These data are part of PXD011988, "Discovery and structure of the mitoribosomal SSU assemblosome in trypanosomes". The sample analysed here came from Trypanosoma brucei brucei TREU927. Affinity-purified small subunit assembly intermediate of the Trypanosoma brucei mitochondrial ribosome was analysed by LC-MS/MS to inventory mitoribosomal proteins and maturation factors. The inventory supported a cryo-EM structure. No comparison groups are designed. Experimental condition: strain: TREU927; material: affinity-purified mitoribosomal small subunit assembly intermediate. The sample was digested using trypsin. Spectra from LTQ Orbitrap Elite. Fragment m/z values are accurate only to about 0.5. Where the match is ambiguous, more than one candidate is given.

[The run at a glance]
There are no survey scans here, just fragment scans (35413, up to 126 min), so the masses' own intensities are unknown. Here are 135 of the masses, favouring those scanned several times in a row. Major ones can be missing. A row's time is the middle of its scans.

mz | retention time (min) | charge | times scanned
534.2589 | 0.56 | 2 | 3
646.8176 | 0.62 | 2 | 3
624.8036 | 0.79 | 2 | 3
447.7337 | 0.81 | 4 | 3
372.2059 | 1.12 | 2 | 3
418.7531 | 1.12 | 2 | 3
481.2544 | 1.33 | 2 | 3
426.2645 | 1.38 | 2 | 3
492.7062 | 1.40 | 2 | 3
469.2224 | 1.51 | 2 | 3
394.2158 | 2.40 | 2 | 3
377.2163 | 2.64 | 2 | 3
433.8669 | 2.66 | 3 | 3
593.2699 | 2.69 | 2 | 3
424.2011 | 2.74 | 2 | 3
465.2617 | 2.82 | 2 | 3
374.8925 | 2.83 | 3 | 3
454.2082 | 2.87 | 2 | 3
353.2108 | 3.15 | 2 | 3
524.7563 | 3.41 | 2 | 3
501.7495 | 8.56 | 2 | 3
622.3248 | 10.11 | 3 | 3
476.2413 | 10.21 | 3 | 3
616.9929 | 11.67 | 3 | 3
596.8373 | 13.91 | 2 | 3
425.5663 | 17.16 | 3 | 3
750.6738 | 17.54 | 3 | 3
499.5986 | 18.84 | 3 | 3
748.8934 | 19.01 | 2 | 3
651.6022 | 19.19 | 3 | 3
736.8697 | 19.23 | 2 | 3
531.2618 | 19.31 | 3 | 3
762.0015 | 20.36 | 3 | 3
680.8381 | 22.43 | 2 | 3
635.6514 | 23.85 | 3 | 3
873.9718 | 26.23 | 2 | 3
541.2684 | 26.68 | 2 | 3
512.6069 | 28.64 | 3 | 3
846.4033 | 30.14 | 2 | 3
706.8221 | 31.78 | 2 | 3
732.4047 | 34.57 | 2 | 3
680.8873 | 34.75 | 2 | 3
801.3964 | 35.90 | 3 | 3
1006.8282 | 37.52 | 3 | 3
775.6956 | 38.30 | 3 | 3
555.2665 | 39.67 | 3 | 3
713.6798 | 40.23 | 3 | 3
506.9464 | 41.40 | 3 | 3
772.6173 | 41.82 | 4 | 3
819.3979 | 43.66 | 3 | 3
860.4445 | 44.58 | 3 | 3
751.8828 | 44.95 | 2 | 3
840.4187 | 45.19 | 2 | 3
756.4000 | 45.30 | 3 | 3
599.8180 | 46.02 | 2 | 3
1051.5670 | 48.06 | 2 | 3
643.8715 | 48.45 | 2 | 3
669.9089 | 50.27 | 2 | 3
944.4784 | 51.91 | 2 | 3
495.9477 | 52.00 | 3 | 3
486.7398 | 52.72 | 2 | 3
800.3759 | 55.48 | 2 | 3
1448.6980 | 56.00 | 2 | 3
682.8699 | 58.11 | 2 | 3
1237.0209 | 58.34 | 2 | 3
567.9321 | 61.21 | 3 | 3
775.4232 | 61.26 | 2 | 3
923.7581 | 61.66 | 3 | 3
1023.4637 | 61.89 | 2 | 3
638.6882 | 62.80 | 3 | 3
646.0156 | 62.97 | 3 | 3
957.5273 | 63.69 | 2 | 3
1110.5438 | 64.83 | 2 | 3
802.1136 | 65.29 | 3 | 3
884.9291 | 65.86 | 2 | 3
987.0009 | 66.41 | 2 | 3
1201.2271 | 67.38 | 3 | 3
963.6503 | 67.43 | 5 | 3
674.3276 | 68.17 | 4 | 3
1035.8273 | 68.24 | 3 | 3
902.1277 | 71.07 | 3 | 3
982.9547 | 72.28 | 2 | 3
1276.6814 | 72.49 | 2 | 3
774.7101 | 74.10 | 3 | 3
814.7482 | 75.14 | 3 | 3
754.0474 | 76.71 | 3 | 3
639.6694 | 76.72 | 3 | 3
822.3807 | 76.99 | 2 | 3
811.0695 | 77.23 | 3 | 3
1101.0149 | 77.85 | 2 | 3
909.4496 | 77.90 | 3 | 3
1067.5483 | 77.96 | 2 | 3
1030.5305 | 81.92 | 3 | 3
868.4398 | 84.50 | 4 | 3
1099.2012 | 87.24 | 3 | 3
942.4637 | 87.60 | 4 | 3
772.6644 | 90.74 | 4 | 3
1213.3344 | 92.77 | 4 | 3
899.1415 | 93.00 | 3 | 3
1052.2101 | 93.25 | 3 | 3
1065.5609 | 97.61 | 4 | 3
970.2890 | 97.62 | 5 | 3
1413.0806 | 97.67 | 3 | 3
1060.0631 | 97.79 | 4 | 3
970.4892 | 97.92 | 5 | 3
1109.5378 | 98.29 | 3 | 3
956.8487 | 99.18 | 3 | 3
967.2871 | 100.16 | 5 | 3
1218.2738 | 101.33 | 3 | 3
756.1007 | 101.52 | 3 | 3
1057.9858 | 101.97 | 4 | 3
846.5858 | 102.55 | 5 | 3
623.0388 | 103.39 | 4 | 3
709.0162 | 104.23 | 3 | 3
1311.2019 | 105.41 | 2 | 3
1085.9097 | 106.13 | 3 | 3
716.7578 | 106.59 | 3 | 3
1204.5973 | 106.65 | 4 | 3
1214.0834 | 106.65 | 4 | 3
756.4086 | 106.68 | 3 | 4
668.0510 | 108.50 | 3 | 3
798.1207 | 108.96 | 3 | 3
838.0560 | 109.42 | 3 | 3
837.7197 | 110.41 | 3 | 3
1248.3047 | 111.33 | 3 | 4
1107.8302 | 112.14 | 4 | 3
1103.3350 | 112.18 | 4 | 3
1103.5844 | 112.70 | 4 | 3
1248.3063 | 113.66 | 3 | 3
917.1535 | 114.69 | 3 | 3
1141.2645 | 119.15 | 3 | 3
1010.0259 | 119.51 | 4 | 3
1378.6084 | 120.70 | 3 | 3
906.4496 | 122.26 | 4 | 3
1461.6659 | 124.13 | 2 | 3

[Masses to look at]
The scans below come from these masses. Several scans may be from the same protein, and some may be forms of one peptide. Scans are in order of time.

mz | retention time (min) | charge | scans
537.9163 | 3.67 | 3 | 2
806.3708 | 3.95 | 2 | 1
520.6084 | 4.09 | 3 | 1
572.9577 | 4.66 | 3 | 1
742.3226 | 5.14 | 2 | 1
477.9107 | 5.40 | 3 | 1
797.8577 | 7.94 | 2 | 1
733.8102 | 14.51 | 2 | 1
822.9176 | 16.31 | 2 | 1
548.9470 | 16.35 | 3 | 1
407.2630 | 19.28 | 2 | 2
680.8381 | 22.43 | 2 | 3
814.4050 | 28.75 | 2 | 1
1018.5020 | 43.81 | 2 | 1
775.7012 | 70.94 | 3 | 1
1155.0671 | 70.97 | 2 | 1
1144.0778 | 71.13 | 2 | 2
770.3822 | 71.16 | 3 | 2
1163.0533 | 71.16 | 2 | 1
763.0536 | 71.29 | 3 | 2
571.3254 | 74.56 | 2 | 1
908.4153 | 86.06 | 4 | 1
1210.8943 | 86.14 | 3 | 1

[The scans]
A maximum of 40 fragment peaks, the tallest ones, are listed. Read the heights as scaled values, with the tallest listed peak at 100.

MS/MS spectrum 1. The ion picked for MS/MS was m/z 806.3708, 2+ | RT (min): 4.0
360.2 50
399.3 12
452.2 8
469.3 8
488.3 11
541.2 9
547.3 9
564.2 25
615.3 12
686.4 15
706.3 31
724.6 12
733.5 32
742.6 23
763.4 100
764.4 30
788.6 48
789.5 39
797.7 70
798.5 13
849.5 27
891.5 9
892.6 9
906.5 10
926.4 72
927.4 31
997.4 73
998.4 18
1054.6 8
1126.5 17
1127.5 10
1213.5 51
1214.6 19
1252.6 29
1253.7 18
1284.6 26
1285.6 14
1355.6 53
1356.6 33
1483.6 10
Plausible peptides:
1. KQAASEAYGGSSDGGAR: 0.99
Source protein: Uncharacterized protein (Tb09.160.2250, Q38FG8)
Annotated peaks:
360.2: y4
706.3: y8
763.4: y9
926.4: y10
997.4: y11
1126.5: y12
564.2: y12++
1213.5: y13
1284.6: y14
1355.6: y15
1483.6: y16
742.6: y16++
399.3: b4
615.3: b6
686.4: b7
849.5: b8
906.5: b9
1252.6: b13
469.3: b5-NH3
797.7: precursor-H2O++
764.4: y9 iso1
927.4: y10 iso1
998.4: y11 iso1
1127.5: y12 iso1
1214.6: y13 iso1
1253.7: b13 iso1
1285.6: y14 iso1
1356.6: y15 iso1

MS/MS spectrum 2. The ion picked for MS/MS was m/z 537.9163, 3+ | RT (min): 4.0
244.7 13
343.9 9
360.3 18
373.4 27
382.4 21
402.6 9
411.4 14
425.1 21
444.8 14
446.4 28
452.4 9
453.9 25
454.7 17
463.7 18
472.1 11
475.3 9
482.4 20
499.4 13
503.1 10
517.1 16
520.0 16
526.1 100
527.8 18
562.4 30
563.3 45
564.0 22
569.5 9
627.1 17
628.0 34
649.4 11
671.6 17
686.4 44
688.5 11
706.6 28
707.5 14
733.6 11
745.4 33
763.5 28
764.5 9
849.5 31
Same neutral mass as scan 1, at another charge and at about the same time. Shared peaks include scan 1's b7, b8, y4 and y9.
Plausible peptides:
1. KQAASEAYGGSSDGGAR: 0.99
Source protein: Uncharacterized protein (Tb09.160.2250, Q38FG8)
Annotated peaks:
360.3: y4
475.3: y5
562.4: y6
649.4: y7
763.5: y9
499.4: y11++
563.3: y12++
686.4: b7
343.9: b7++
849.5: b8
453.9: b9++
482.4: b10++
526.1: b11++
569.5: b12++
627.1: b13++
444.8: b9-H2O++
382.4: y9++ or b4-NH3
764.5: y9 iso1

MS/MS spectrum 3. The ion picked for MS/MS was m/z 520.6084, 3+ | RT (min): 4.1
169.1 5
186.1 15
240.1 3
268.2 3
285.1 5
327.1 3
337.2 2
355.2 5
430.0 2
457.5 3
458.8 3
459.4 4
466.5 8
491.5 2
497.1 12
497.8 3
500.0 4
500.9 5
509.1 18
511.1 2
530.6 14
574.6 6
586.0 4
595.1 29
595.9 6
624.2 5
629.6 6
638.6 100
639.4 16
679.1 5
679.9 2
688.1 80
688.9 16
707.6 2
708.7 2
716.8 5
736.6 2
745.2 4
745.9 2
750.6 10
Plausible peptides:
1. ANVSEQREETLRK: 0.99
Source protein: Uncharacterized protein (Tb09.160.2250, Q38FG8)
Annotated peaks:
530.6: y8++
595.1: y9++
638.6: y10++
688.1: y11++
497.1: y12+++
186.1: b2
285.1: b3
707.6: b12++
169.1: b2-NH3
268.2: b3-NH3
355.2: b4-NH3

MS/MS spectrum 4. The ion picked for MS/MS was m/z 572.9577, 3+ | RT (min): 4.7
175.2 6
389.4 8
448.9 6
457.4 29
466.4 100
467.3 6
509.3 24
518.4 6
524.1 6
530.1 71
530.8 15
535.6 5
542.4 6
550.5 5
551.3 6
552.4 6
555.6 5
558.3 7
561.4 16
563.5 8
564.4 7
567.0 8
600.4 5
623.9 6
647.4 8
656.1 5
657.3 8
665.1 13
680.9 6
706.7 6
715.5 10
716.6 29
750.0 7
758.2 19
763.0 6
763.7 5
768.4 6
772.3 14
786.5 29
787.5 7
Plausible peptides:
1. ERANVSEQREETLR: 0.99
Source protein: Uncharacterized protein (Tb09.160.2250, Q38FG8)
Annotated peaks:
175.2: y1
389.4: y3
518.4: y4
647.4: y5
466.4: y7++
530.8: y8++
623.9: y10++
680.9: y11++
716.6: y12++
530.1: y13+++
657.3: b6
786.5: b7
600.4: b10++
665.1: b11++
715.5: b12++
772.3: b13++
552.4: b5-H2O
768.4: b7-H2O
567.0: precursor-H2O+++
787.5: b7 iso1

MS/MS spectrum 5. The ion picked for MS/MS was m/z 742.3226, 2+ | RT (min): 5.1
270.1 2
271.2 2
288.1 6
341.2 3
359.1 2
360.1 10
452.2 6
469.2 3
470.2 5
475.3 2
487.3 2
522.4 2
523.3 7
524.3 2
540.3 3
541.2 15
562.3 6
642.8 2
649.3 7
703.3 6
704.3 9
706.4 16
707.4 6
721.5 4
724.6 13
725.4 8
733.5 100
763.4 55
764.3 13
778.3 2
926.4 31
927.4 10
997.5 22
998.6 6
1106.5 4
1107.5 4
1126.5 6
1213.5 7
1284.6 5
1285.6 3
Relative to scan 1, the neutral mass is about 128.10 Da lighter. The peaks in common include scan 1's y4, y8, y9, y10, y11, y12, y13 and y14. Moved by the same mass: scan 1's b4 to 271.2 (b3 here), b6 to 487.3 (b5 here), b8 to 721.5 (b7 here), b9 to 778.3 (b8 here).
Plausible peptides:
1. QAASEAYGGSSDGGAR: 0.99
Source protein: Uncharacterized protein (Tb09.160.2250, Q38FG8)
Annotated peaks:
360.1: y4
475.3: y5
562.3: y6
649.3: y7
706.4: y8
763.4: y9
926.4: y10
997.5: y11
1126.5: y12
1213.5: y13
1284.6: y14
642.8: y14++
271.2: b3
487.3: b5
721.5: b7
778.3: b8
341.2: b4-NH3
469.2: b5-H2O
470.2: b5-NH3
540.3: b6-H2O
541.2: b6-NH3
703.3: b7-H2O
704.3: b7-NH3
1106.5: b12-H2O
733.5: precursor-H2O++
707.4: y8 iso1
764.3: y9 iso1
927.4: y10 iso1
998.6: y11 iso1
1285.6: y14 iso1

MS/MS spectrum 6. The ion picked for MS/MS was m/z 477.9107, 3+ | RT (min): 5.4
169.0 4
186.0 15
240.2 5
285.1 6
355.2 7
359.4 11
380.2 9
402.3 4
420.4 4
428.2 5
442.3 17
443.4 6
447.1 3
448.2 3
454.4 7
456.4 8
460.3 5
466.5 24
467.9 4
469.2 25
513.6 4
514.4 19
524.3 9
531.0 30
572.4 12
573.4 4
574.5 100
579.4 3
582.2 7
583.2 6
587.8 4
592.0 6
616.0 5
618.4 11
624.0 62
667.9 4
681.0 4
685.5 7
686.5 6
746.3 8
Relative to scan 3, this peptide measures about 128.09 Da lighter. Recurring here: that scan's b2 and b3. Moved by the same mass, divided by the ion's charge: scan 3's y8++ to 466.5 (y7++ here), y9++ to 531.0 (y8++ here), y10++ to 574.5 (y9++ here), y11++ to 624.0 (y10++ here).
Plausible peptides:
1. ANVSEQREETLR: 0.98
Source protein: Uncharacterized protein (Tb09.160.2250, Q38FG8)
Annotated peaks:
402.3: y6++
466.5: y7++
531.0: y8++
574.5: y9++
624.0: y10++
681.0: y11++
186.0: b2
285.1: b3
169.0: b2-NH3
355.2: b4-NH3

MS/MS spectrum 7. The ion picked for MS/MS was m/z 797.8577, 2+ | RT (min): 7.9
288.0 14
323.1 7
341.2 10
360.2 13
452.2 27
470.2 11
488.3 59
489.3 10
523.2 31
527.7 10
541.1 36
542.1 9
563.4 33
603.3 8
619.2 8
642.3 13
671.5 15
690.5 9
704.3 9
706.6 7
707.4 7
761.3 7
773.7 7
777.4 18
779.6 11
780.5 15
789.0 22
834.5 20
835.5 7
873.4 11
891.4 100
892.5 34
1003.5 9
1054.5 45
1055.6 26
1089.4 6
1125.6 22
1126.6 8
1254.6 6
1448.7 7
Plausible peptides:
1. (pyro)-QAASEAYGGSSDGGARK: 0.99
Source protein: Uncharacterized protein (Tb09.160.2250, Q38FG8)
Annotated peaks:
488.3: y5
603.3: y6
690.5: y7
777.4: y8
834.5: y9
891.4: y10
1054.5: y11
527.7: y11++
1125.6: y12
563.4: y12++
1254.6: y13
671.5: y14++
341.2: b4
470.2: b5
541.1: b6
704.3: b7
761.3: b8
1448.7: b16
873.4: y10-H2O
323.1: b4-H2O
452.2: b5-H2O
523.2: b6-H2O
1089.4: b12-H2O
789.0: precursor-H2O++
489.3: y5 iso1
542.1: b6 iso1
835.5: y9 iso1
892.5: y10 iso1
1055.6: y11 iso1
1126.6: y12 iso1

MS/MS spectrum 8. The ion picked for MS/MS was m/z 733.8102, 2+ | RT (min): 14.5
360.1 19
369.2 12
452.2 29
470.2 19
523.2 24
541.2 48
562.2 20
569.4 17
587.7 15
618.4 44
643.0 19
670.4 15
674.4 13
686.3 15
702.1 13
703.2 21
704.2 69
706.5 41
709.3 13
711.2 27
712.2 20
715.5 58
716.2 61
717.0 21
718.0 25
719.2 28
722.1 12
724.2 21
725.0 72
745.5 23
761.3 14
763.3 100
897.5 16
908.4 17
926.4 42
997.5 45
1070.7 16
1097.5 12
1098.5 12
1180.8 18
Compared with scan 5, the neutral mass is about 17.02 Da lighter. Recurring here: scan 5's y4, y6, y8, y9, y10, y11 and y14++. Moved by the same mass: scan 5's b5 to 470.2, b7 to 704.2, b8 to 761.3.
Plausible peptides:
1. (pyro)-QAASEAYGGSSDGGAR: 0.90
Source protein: Uncharacterized protein (Tb09.160.2250, Q38FG8)
Annotated peaks:
360.1: y4
562.2: y6
706.5: y8
763.3: y9
926.4: y10
997.5: y11
643.0: y14++
470.2: b5
541.2: b6
704.2: b7
761.3: b8
908.4: y10-H2O
452.2: b5-H2O
523.2: b6-H2O
686.3: b7-H2O
725.0: precursor-H2O++

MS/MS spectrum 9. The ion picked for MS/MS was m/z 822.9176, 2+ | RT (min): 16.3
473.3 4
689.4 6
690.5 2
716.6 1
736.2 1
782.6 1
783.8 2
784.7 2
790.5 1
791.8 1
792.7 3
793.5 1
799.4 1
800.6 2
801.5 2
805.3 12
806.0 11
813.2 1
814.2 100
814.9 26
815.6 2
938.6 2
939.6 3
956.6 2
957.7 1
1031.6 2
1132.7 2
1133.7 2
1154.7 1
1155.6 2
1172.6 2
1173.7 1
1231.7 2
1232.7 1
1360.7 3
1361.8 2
Plausible peptides:
1. QREVTGGVESELQGR: 0.99
Source protein: Uncharacterized protein (Tb09.160.2250, Q38FG8)
Annotated peaks:
473.3: y4
689.4: y6
1031.6: y10
1360.7: y13
1172.6: b11
939.6: b9-NH3
814.2: precursor-H2O++
814.9: precursor-NH3++
690.5: y6 iso1
1173.7: b11 iso1
1361.8: y13 iso1

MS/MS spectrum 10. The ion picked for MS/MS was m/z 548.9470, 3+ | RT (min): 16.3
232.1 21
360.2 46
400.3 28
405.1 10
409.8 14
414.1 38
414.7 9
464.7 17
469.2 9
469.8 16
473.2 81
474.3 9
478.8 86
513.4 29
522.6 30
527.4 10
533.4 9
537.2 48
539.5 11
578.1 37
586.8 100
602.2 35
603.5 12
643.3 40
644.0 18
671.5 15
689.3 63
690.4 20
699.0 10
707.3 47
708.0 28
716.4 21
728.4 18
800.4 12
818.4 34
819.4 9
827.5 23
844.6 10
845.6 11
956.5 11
Plausible peptides:
1. QREVTGGVESELQGR: 0.99
Source protein: Uncharacterized protein (Tb09.160.2250, Q38FG8)
Annotated peaks:
232.1: y2
360.2: y3
473.2: y4
602.2: y5
689.3: y6
818.4: y7
409.8: y7++
728.4: b7
827.5: b8
956.5: b9
478.8: b9++
522.6: b10++
586.8: b11++
643.3: b12++
707.3: b13++
800.4: y7-H2O
469.8: b9-H2O++
414.1: b3 or b8++
513.4: b10-H2O++ or b4
474.3: y4 iso1
690.4: y6 iso1
819.4: y7 iso1

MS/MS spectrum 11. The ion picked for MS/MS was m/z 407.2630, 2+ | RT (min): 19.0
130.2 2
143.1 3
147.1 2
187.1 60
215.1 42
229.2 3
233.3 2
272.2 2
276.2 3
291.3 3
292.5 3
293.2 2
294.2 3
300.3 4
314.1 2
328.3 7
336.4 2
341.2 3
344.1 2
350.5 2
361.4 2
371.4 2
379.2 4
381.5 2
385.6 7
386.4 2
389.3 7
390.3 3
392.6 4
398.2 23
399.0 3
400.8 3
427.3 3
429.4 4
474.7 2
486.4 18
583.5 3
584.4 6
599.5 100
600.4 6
Plausible peptides:
1. TIITPLR: 0.90
Source protein: Uncharacterized protein (Tb09.160.2250, Q38FG8)
Annotated peaks:
486.4: y4
599.5: y5
215.1: b2
328.3: b3
429.4: b4
187.1: a2
398.2: precursor-H2O++
600.4: y5 iso1

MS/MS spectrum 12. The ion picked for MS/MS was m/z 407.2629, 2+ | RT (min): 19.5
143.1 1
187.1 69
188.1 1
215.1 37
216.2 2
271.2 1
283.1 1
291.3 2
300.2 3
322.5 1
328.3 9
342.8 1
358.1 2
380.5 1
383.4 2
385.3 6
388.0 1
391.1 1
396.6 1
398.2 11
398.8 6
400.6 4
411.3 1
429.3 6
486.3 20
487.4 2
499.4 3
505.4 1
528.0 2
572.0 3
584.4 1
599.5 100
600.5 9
The same precursor as scan 11. Shared peaks include scan 11's b2, b3, b4, y4 and y5.
Plausible peptides:
1. TIITPLR: 0.95
Source protein: Uncharacterized protein (Tb09.160.2250, Q38FG8)
Annotated peaks:
385.3: y3
486.3: y4
599.5: y5
215.1: b2
328.3: b3
429.3: b4
187.1: a2
398.2: precursor-H2O++
487.4: y4 iso1
600.5: y5 iso1

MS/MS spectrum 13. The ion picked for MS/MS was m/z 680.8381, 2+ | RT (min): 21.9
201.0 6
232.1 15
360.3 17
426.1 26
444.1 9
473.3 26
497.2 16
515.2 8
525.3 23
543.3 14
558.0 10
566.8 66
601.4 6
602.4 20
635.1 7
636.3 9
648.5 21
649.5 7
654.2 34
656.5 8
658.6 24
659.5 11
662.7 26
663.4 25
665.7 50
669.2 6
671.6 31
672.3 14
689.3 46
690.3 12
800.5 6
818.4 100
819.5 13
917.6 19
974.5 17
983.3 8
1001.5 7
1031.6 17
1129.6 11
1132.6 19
Against scan 10, this peptide measures about 284.16 Da lighter. The peaks in common include scan 10's y2, y3, y4, y5, y6 and y7. Shifted by that mass: that scan's b7 to 444.1 (b5 here), b8 to 543.3 (b6 here).
Plausible peptides:
1. EVTGGVESELQGR: 0.99
Source protein: Uncharacterized protein (Tb09.160.2250, Q38FG8)
Annotated peaks:
232.1: y2
360.3: y3
473.3: y4
602.4: y5
689.3: y6
818.4: y7
917.6: y8
974.5: y9
1031.6: y10
1132.6: y11
566.8: y11++
444.1: b5
543.3: b6
1001.5: b10
1129.6: b11
800.5: y7-H2O
558.0: y11-H2O++
426.1: b5-H2O
525.3: b6-H2O
201.0: a2
671.6: precursor-H2O++
690.3: y6 iso1
819.5: y7 iso1

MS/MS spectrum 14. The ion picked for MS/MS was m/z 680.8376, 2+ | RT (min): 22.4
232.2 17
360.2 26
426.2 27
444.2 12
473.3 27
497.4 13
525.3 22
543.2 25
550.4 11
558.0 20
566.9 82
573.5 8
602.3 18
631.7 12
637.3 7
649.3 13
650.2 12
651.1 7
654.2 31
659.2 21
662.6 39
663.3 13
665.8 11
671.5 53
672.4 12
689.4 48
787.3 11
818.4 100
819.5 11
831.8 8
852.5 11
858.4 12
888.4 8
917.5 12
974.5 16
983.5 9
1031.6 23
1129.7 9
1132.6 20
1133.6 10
The same precursor as scan 13. Recurring here: that scan's y5, y6, y7, y8, y9, y10, y11 and y11++.
Plausible peptides:
1. EVTGGVESELQGR: 0.99
Source protein: Uncharacterized protein (Tb09.160.2250, Q38FG8)
Annotated peaks:
232.2: y2
360.2: y3
473.3: y4
602.3: y5
689.4: y6
818.4: y7
917.5: y8
974.5: y9
1031.6: y10
1132.6: y11
566.9: y11++
444.2: b5
543.2: b6
888.4: b9
1129.7: b11
558.0: y11-H2O++
426.2: b5-H2O
525.3: b6-H2O
983.5: b10-H2O
671.5: precursor-H2O++
819.5: y7 iso1
1133.6: y11 iso1

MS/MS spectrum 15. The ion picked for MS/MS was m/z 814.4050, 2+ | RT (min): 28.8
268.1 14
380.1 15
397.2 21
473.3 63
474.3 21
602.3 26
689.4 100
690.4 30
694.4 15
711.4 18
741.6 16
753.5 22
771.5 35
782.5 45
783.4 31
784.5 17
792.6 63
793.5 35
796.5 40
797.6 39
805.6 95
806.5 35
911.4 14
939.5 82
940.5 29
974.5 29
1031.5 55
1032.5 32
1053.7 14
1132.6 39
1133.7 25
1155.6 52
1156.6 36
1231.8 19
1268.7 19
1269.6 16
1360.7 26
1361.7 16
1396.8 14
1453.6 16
Against scan 10, this peptide measures about 17.02 Da lighter. The peaks in common include scan 10's y4, y5 and y6. Shifted by that mass: that scan's b7 to 711.4, b9 to 939.5.
Plausible peptides:
1. (pyro)-QREVTGGVESELQGR: 0.99
Source protein: Uncharacterized protein (Tb09.160.2250, Q38FG8)
Annotated peaks:
473.3: y4
602.3: y5
689.4: y6
974.5: y9
1031.5: y10
1132.6: y11
1231.8: y12
1360.7: y13
268.1: b2
397.2: b3
711.4: b7
939.5: b9
1155.6: b11
1268.7: b12
1396.8: b13
1453.6: b14
380.1: b3-NH3
694.4: b7-NH3
805.6: precursor-H2O++
474.3: y4 iso1
690.4: y6 iso1
940.5: b9 iso1
1032.5: y10 iso1
1133.7: y11 iso1
1156.6: b11 iso1
1269.6: b12 iso1
1361.7: y13 iso1

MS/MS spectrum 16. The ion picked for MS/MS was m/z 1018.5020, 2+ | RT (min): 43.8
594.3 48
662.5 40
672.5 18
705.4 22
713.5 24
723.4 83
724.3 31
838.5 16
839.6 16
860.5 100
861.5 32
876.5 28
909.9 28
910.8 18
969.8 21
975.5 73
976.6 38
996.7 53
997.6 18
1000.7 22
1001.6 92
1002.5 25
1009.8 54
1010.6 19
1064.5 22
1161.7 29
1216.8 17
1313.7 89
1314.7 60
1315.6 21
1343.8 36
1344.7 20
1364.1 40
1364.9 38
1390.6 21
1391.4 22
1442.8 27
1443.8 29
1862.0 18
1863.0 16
Plausible peptides: unknown

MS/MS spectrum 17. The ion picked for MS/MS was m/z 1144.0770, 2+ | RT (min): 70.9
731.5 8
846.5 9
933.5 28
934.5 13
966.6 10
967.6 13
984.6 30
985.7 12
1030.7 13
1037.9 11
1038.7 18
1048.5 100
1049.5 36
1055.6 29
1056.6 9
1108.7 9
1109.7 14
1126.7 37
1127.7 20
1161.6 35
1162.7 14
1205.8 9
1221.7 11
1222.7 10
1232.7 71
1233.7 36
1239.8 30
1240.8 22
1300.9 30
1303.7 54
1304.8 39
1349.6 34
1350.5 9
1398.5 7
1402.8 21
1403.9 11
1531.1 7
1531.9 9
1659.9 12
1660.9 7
Plausible peptides:
1. NIWTIEQVAALDSDQVDELK: 0.99
Source protein: Uncharacterized protein (Tb09.160.2250, Q38FG8)
Annotated peaks:
731.5: y6
846.5: y7
933.5: y8
1048.5: y9
1161.6: y10
1232.7: y11
1303.7: y12
1402.8: y13
1659.9: y15
1030.7: y18++
984.6: b8
1055.6: b9
1126.7: b10
1239.8: b11
966.6: b8-H2O
967.6: b8-NH3
1038.7: b9-NH3
1108.7: b10-H2O
1109.7: b10-NH3
1221.7: b11-H2O
934.5: y8 iso1
985.7: b8 iso1
1049.5: y9 iso1
1056.6: b9 iso1
1127.7: b10 iso1
1162.7: y10 iso1
1233.7: y11 iso1
1240.8: b11 iso1
1304.8: y12 iso1
1403.9: y13 iso1
1660.9: y15 iso1

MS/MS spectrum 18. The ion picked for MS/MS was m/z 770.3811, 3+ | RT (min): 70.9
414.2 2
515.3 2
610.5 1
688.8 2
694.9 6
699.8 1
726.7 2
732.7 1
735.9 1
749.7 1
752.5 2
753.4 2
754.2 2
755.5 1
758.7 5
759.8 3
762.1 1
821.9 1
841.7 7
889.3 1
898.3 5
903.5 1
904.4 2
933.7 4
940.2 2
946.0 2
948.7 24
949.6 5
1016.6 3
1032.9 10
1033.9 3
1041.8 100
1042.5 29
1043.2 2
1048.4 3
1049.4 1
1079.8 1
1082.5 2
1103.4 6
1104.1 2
Plausible peptides:
1. NIWTIEQVAALDSDQVDELK and a sodium ion in place of a proton (+21.982 Da), position not fixed by the fragments: 0.40
Source protein: Uncharacterized protein (Tb09.160.2250, Q38FG8), if the peptide is right
Annotated peaks:
841.7: y15++
898.3: y16++
948.7: y17++
1041.8: y18++
414.2: b3
515.3: b4
1016.6: b18-H2O++
1032.9: y18-H2O++ or y18-NH3++

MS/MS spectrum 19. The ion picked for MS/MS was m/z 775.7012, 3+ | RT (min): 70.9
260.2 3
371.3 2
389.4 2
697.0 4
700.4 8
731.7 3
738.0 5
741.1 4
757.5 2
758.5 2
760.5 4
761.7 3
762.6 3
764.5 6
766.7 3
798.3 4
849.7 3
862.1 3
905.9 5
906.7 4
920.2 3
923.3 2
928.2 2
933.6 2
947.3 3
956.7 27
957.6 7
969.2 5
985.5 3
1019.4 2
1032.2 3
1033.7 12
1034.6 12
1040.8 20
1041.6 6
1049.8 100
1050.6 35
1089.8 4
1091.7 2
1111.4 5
Plausible peptides:
1. NIWTIEQVAALDSDQVDELK and a calcium ion in place of two protons (+37.947 Da), position not fixed by the fragments: 0.40
Source protein: Uncharacterized protein (Tb09.160.2250, Q38FG8), if the peptide is right
Annotated peaks:
260.2: y2
933.6: y8
849.7: y15++
905.9: y16++
956.7: y17++
1049.8: y18++
923.3: b7
697.0: b12++
862.1: b15++
969.2: b17++
1033.7: b18++
1040.8: y18-H2O++

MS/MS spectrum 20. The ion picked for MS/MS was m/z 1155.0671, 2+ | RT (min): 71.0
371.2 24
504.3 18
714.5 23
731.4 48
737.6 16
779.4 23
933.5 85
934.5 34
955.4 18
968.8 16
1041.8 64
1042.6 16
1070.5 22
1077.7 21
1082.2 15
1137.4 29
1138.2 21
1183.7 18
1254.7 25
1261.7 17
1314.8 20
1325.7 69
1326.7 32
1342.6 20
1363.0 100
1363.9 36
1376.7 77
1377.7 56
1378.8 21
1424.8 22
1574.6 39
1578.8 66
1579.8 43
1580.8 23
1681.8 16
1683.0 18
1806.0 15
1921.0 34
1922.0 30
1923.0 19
Compared with scan 17, the neutral mass is about 21.98 Da heavier. Recurring here: scan 17's y6 and y8. Shifted by that mass: scan 17's y9 to 1070.5, y10 to 1183.7, y11 to 1254.7, y12 to 1325.7, y13 to 1424.8.
Plausible peptides:
1. NIWTIEQVAALDSDQVDELK with a sodium ion in place of a proton (+21.982 Da); the site is not settled: 0.90
Source protein: Uncharacterized protein (Tb09.160.2250, Q38FG8)
Annotated peaks:
504.3: y4
731.4: y6
933.5: y8
1070.5: y9
1183.7: y10
1254.7: y11
1325.7: y12
1424.8: y13
1681.8: y15
1041.8: y18++
1376.7: b12
1578.8: b14
1806.0: b16
1921.0: b17
371.2: y3-H2O
714.5: y6-NH3
934.5: y8 iso1
1326.7: y12 iso1
1377.7: b12 iso1
1579.8: b14 iso1
1683.0: y15 iso1
1922.0: b17 iso1

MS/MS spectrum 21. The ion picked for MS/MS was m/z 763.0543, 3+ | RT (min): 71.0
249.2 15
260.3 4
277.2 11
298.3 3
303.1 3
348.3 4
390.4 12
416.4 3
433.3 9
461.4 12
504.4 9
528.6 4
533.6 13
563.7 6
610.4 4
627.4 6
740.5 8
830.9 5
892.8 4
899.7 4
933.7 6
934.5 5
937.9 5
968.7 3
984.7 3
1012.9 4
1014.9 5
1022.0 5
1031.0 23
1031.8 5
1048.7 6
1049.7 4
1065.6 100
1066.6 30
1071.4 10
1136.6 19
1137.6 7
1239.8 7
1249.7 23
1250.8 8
The same neutral mass as scan 17, at another charge and at about the same time. Recurring here: scan 17's b8, b11, y8, y9 and y18++.
Plausible peptides:
1. NIWTIEQVAALDSDQVDELK: 0.90
Source protein: Uncharacterized protein (Tb09.160.2250, Q38FG8)
Annotated peaks:
260.3: y2
504.4: y4
933.7: y8
1048.7: y9
830.9: y15++
937.9: y17++
1031.0: y18++
984.7: b8
1239.8: b11
892.8: b16++
1014.9: b18++
1071.4: b19++
610.4: b5-H2O
740.5: b6-NH3
1049.7: y9 iso1

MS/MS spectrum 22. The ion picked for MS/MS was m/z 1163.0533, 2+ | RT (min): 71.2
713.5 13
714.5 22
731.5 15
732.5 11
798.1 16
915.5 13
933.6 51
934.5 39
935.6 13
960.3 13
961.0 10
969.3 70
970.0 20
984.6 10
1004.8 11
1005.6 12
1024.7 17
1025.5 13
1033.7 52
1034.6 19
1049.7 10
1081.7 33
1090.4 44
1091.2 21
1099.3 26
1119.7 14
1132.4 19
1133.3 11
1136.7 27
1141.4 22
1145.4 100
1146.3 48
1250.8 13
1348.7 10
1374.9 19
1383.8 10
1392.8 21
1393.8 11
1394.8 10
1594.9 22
Plausible peptides: no confident match

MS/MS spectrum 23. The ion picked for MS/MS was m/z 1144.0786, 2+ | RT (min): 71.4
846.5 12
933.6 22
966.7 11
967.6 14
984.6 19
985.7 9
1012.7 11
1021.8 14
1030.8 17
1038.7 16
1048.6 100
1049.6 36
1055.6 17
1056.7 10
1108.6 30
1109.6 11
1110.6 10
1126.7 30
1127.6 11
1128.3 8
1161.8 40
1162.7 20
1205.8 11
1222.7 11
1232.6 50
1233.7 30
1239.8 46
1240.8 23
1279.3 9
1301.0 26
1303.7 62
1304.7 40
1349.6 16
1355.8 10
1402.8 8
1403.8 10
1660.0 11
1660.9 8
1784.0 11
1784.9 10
Same neutral mass as scan 21, at another charge and at about the same time. Recurring here: that scan's b8, b11, y8, y9 and y18++.
Plausible peptides:
1. NIWTIEQVAALDSDQVDELK: 0.99
Source protein: Uncharacterized protein (Tb09.160.2250, Q38FG8)
Annotated peaks:
846.5: y7
933.6: y8
1048.6: y9
1161.8: y10
1232.6: y11
1303.7: y12
1402.8: y13
1660.0: y15
1030.8: y18++
984.6: b8
1055.6: b9
1126.7: b10
1239.8: b11
1784.0: b16
1021.8: y18-H2O++
966.7: b8-H2O
967.6: b8-NH3
1038.7: b9-NH3
1108.6: b10-H2O
1222.7: b11-NH3
985.7: b8 iso1
1049.6: y9 iso1
1056.7: b9 iso1
1127.6: b10 iso1
1162.7: y10 iso1
1233.7: y11 iso1
1240.8: b11 iso1
1304.7: y12 iso1
1660.9: y15 iso1
1784.9: b16 iso1

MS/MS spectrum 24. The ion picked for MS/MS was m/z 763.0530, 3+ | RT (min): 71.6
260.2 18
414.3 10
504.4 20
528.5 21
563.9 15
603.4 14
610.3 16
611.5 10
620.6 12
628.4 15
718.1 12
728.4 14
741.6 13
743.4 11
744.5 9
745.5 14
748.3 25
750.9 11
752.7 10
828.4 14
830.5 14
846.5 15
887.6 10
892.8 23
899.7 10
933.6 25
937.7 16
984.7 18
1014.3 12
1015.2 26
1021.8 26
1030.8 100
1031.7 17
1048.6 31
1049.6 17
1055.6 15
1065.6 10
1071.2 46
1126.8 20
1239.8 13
The same neutral mass as scan 17, at another charge. The peaks in common include scan 17's b8, b9, b10, b11, y7, y8, y9 and y18++.
Plausible peptides:
1. NIWTIEQVAALDSDQVDELK: 0.99
Source protein: Uncharacterized protein (Tb09.160.2250, Q38FG8)
Annotated peaks:
260.2: y2
504.4: y4
603.4: y5
846.5: y7
933.6: y8
1048.6: y9
830.5: y15++
937.7: y17++
1030.8: y18++
414.3: b3
628.4: b5
984.7: b8
1055.6: b9
1126.8: b10
563.9: b10++
1239.8: b11
620.6: b11++
892.8: b16++
1071.2: b19++
1049.6: y9 iso1

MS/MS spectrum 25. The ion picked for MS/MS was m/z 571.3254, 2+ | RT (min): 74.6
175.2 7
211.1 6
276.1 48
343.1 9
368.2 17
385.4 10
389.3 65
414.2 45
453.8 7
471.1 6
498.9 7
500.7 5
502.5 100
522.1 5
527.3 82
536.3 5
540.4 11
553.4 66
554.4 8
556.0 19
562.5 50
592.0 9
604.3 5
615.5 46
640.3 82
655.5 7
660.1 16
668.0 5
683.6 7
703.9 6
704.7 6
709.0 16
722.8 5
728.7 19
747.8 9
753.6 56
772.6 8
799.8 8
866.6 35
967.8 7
Plausible peptides:
1. GQRNSPLLTR: 0.85
Source protein: Uncharacterized protein (Tb09.160.2250, Q38FG8)
Annotated peaks:
175.2: y1
276.1: y2
389.3: y3
502.5: y4
640.3: b6
753.6: b7
866.6: b8
967.8: b9
562.5: precursor-H2O++

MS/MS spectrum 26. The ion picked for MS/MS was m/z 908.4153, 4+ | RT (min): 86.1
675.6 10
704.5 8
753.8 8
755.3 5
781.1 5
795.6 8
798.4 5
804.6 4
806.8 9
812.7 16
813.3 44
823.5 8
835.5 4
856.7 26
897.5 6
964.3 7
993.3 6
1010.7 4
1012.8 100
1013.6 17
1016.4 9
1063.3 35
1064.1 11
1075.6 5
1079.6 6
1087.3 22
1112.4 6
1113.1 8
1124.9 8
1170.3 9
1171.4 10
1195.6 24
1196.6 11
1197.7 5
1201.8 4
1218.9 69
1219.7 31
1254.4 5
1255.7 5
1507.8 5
Plausible peptides:
1. WWLVHLEC(cam)APDVTPGTFIAWLDC(cam)C(cam)GTHTC(cam)K: 0.90
Source protein: Uncharacterized protein (Tb09.160.2250, Q38FG8)
Annotated peaks:
1012.8: y17++
675.6: y17+++
1063.3: y18++
1112.4: y19++
1170.3: y20++
1218.9: y21++
1254.4: y22++
1016.4: y26+++
1087.3: y28+++
835.5: b6
1195.6: b9
753.8: b12++
804.6: b13++
806.8: y21-H2O+++
704.5: b11++ or b5-H2O
1196.6: b9 iso1

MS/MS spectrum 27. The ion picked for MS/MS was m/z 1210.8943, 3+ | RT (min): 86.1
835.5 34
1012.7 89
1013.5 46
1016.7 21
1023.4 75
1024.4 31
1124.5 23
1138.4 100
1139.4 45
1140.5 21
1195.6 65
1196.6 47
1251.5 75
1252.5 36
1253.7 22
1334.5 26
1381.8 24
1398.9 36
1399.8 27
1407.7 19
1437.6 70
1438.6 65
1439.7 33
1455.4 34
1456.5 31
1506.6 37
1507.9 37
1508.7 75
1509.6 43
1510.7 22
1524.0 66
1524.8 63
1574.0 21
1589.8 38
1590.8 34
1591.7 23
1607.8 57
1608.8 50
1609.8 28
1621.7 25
The same neutral mass as scan 26, in a different charge state and at about the same time. Shared peaks include scan 26's b6, b9 and y17++.
Plausible peptides:
1. WWLVHLEC(cam)APDVTPGTFIAWLDC(cam)C(cam)GTHTC(cam)K: 0.90
Source protein: Uncharacterized protein (Tb09.160.2250, Q38FG8)
Annotated peaks:
1023.4: y8
1138.4: y9
1251.5: y10
1437.6: y11
1508.7: y12
1621.7: y13
1012.7: y17++
1334.5: y23++
1398.9: y24++
1455.4: y25++
1524.0: y26++
835.5: b6
1124.5: b8
1195.6: b9
1407.7: b11
1506.6: b12
1607.8: b13
1589.8: b13-H2O
1024.4: y8 iso1
1139.4: y9 iso1
1196.6: b9 iso1
1252.5: y10 iso1
1438.6: y11 iso1
1509.6: y12 iso1
1590.8: b13-H2O iso1
1608.8: b13 iso1

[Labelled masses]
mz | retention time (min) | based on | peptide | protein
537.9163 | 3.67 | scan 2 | KQAASEAYGGSSDGGAR | Uncharacterized protein (Q38FG8)
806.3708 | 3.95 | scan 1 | KQAASEAYGGSSDGGAR | Uncharacterized protein (Q38FG8)
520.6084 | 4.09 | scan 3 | ANVSEQREETLRK | Uncharacterized protein (Q38FG8)
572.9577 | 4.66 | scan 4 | ERANVSEQREETLR | Uncharacterized protein (Q38FG8)
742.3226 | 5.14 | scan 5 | QAASEAYGGSSDGGAR | Uncharacterized protein (Q38FG8)
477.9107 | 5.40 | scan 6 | ANVSEQREETLR | Uncharacterized protein (Q38FG8)
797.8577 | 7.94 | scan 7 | (pyro)-QAASEAYGGSSDGGARK | Uncharacterized protein (Q38FG8)
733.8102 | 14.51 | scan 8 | (pyro)-QAASEAYGGSSDGGAR | Uncharacterized protein (Q38FG8)
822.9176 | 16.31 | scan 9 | QREVTGGVESELQGR | Uncharacterized protein (Q38FG8)
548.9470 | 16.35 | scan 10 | QREVTGGVESELQGR | Uncharacterized protein (Q38FG8)
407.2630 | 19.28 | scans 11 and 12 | TIITPLR | Uncharacterized protein (Q38FG8)
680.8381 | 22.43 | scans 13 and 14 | EVTGGVESELQGR | Uncharacterized protein (Q38FG8)
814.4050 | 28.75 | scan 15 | (pyro)-QREVTGGVESELQGR | Uncharacterized protein (Q38FG8)
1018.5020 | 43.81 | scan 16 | unlabelled | -
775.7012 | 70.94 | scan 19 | NIWTIEQVAALDSDQVDELK plus a calcium ion in place of two protons (+37.947 Da), site not determined (only a guess) | Uncharacterized protein (Q38FG8), if the peptide is right
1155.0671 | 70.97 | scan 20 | NIWTIEQVAALDSDQVDELK and a sodium ion in place of a proton (+21.982 Da), position not fixed by the fragments | Uncharacterized protein (Q38FG8)
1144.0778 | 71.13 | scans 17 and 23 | NIWTIEQVAALDSDQVDELK | Uncharacterized protein (Q38FG8)
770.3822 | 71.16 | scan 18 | NIWTIEQVAALDSDQVDELK + a sodium ion in place of a proton (+21.982 Da) (site open) (only a guess) | Uncharacterized protein (Q38FG8), if the peptide is right
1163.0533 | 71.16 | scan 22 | unlabelled | -
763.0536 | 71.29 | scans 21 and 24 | NIWTIEQVAALDSDQVDELK | Uncharacterized protein (Q38FG8)
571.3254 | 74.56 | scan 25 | GQRNSPLLTR | Uncharacterized protein (Q38FG8)
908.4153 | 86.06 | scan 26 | WWLVHLEC(cam)APDVTPGTFIAWLDC(cam)C(cam)GTHTC(cam)K | Uncharacterized protein (Q38FG8)
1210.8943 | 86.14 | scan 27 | WWLVHLEC(cam)APDVTPGTFIAWLDC(cam)C(cam)GTHTC(cam)K | Uncharacterized protein (Q38FG8)

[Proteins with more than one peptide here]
- Scans 1, 2, 3, 4, 5, 6, 7, 8, 9, 10, 11, 12, 13, 14, 15, 17, 20, 21, 23, 24, 25, 26 and 27: 12 peptides of Uncharacterized protein (Tb09.160.2250, Q38FG8). These scans cover residues 10-19, 34-63, 69-88, 105-126, 146-160 and 176-193 of its 198 residues. Scans 18 and 19 may belong here too.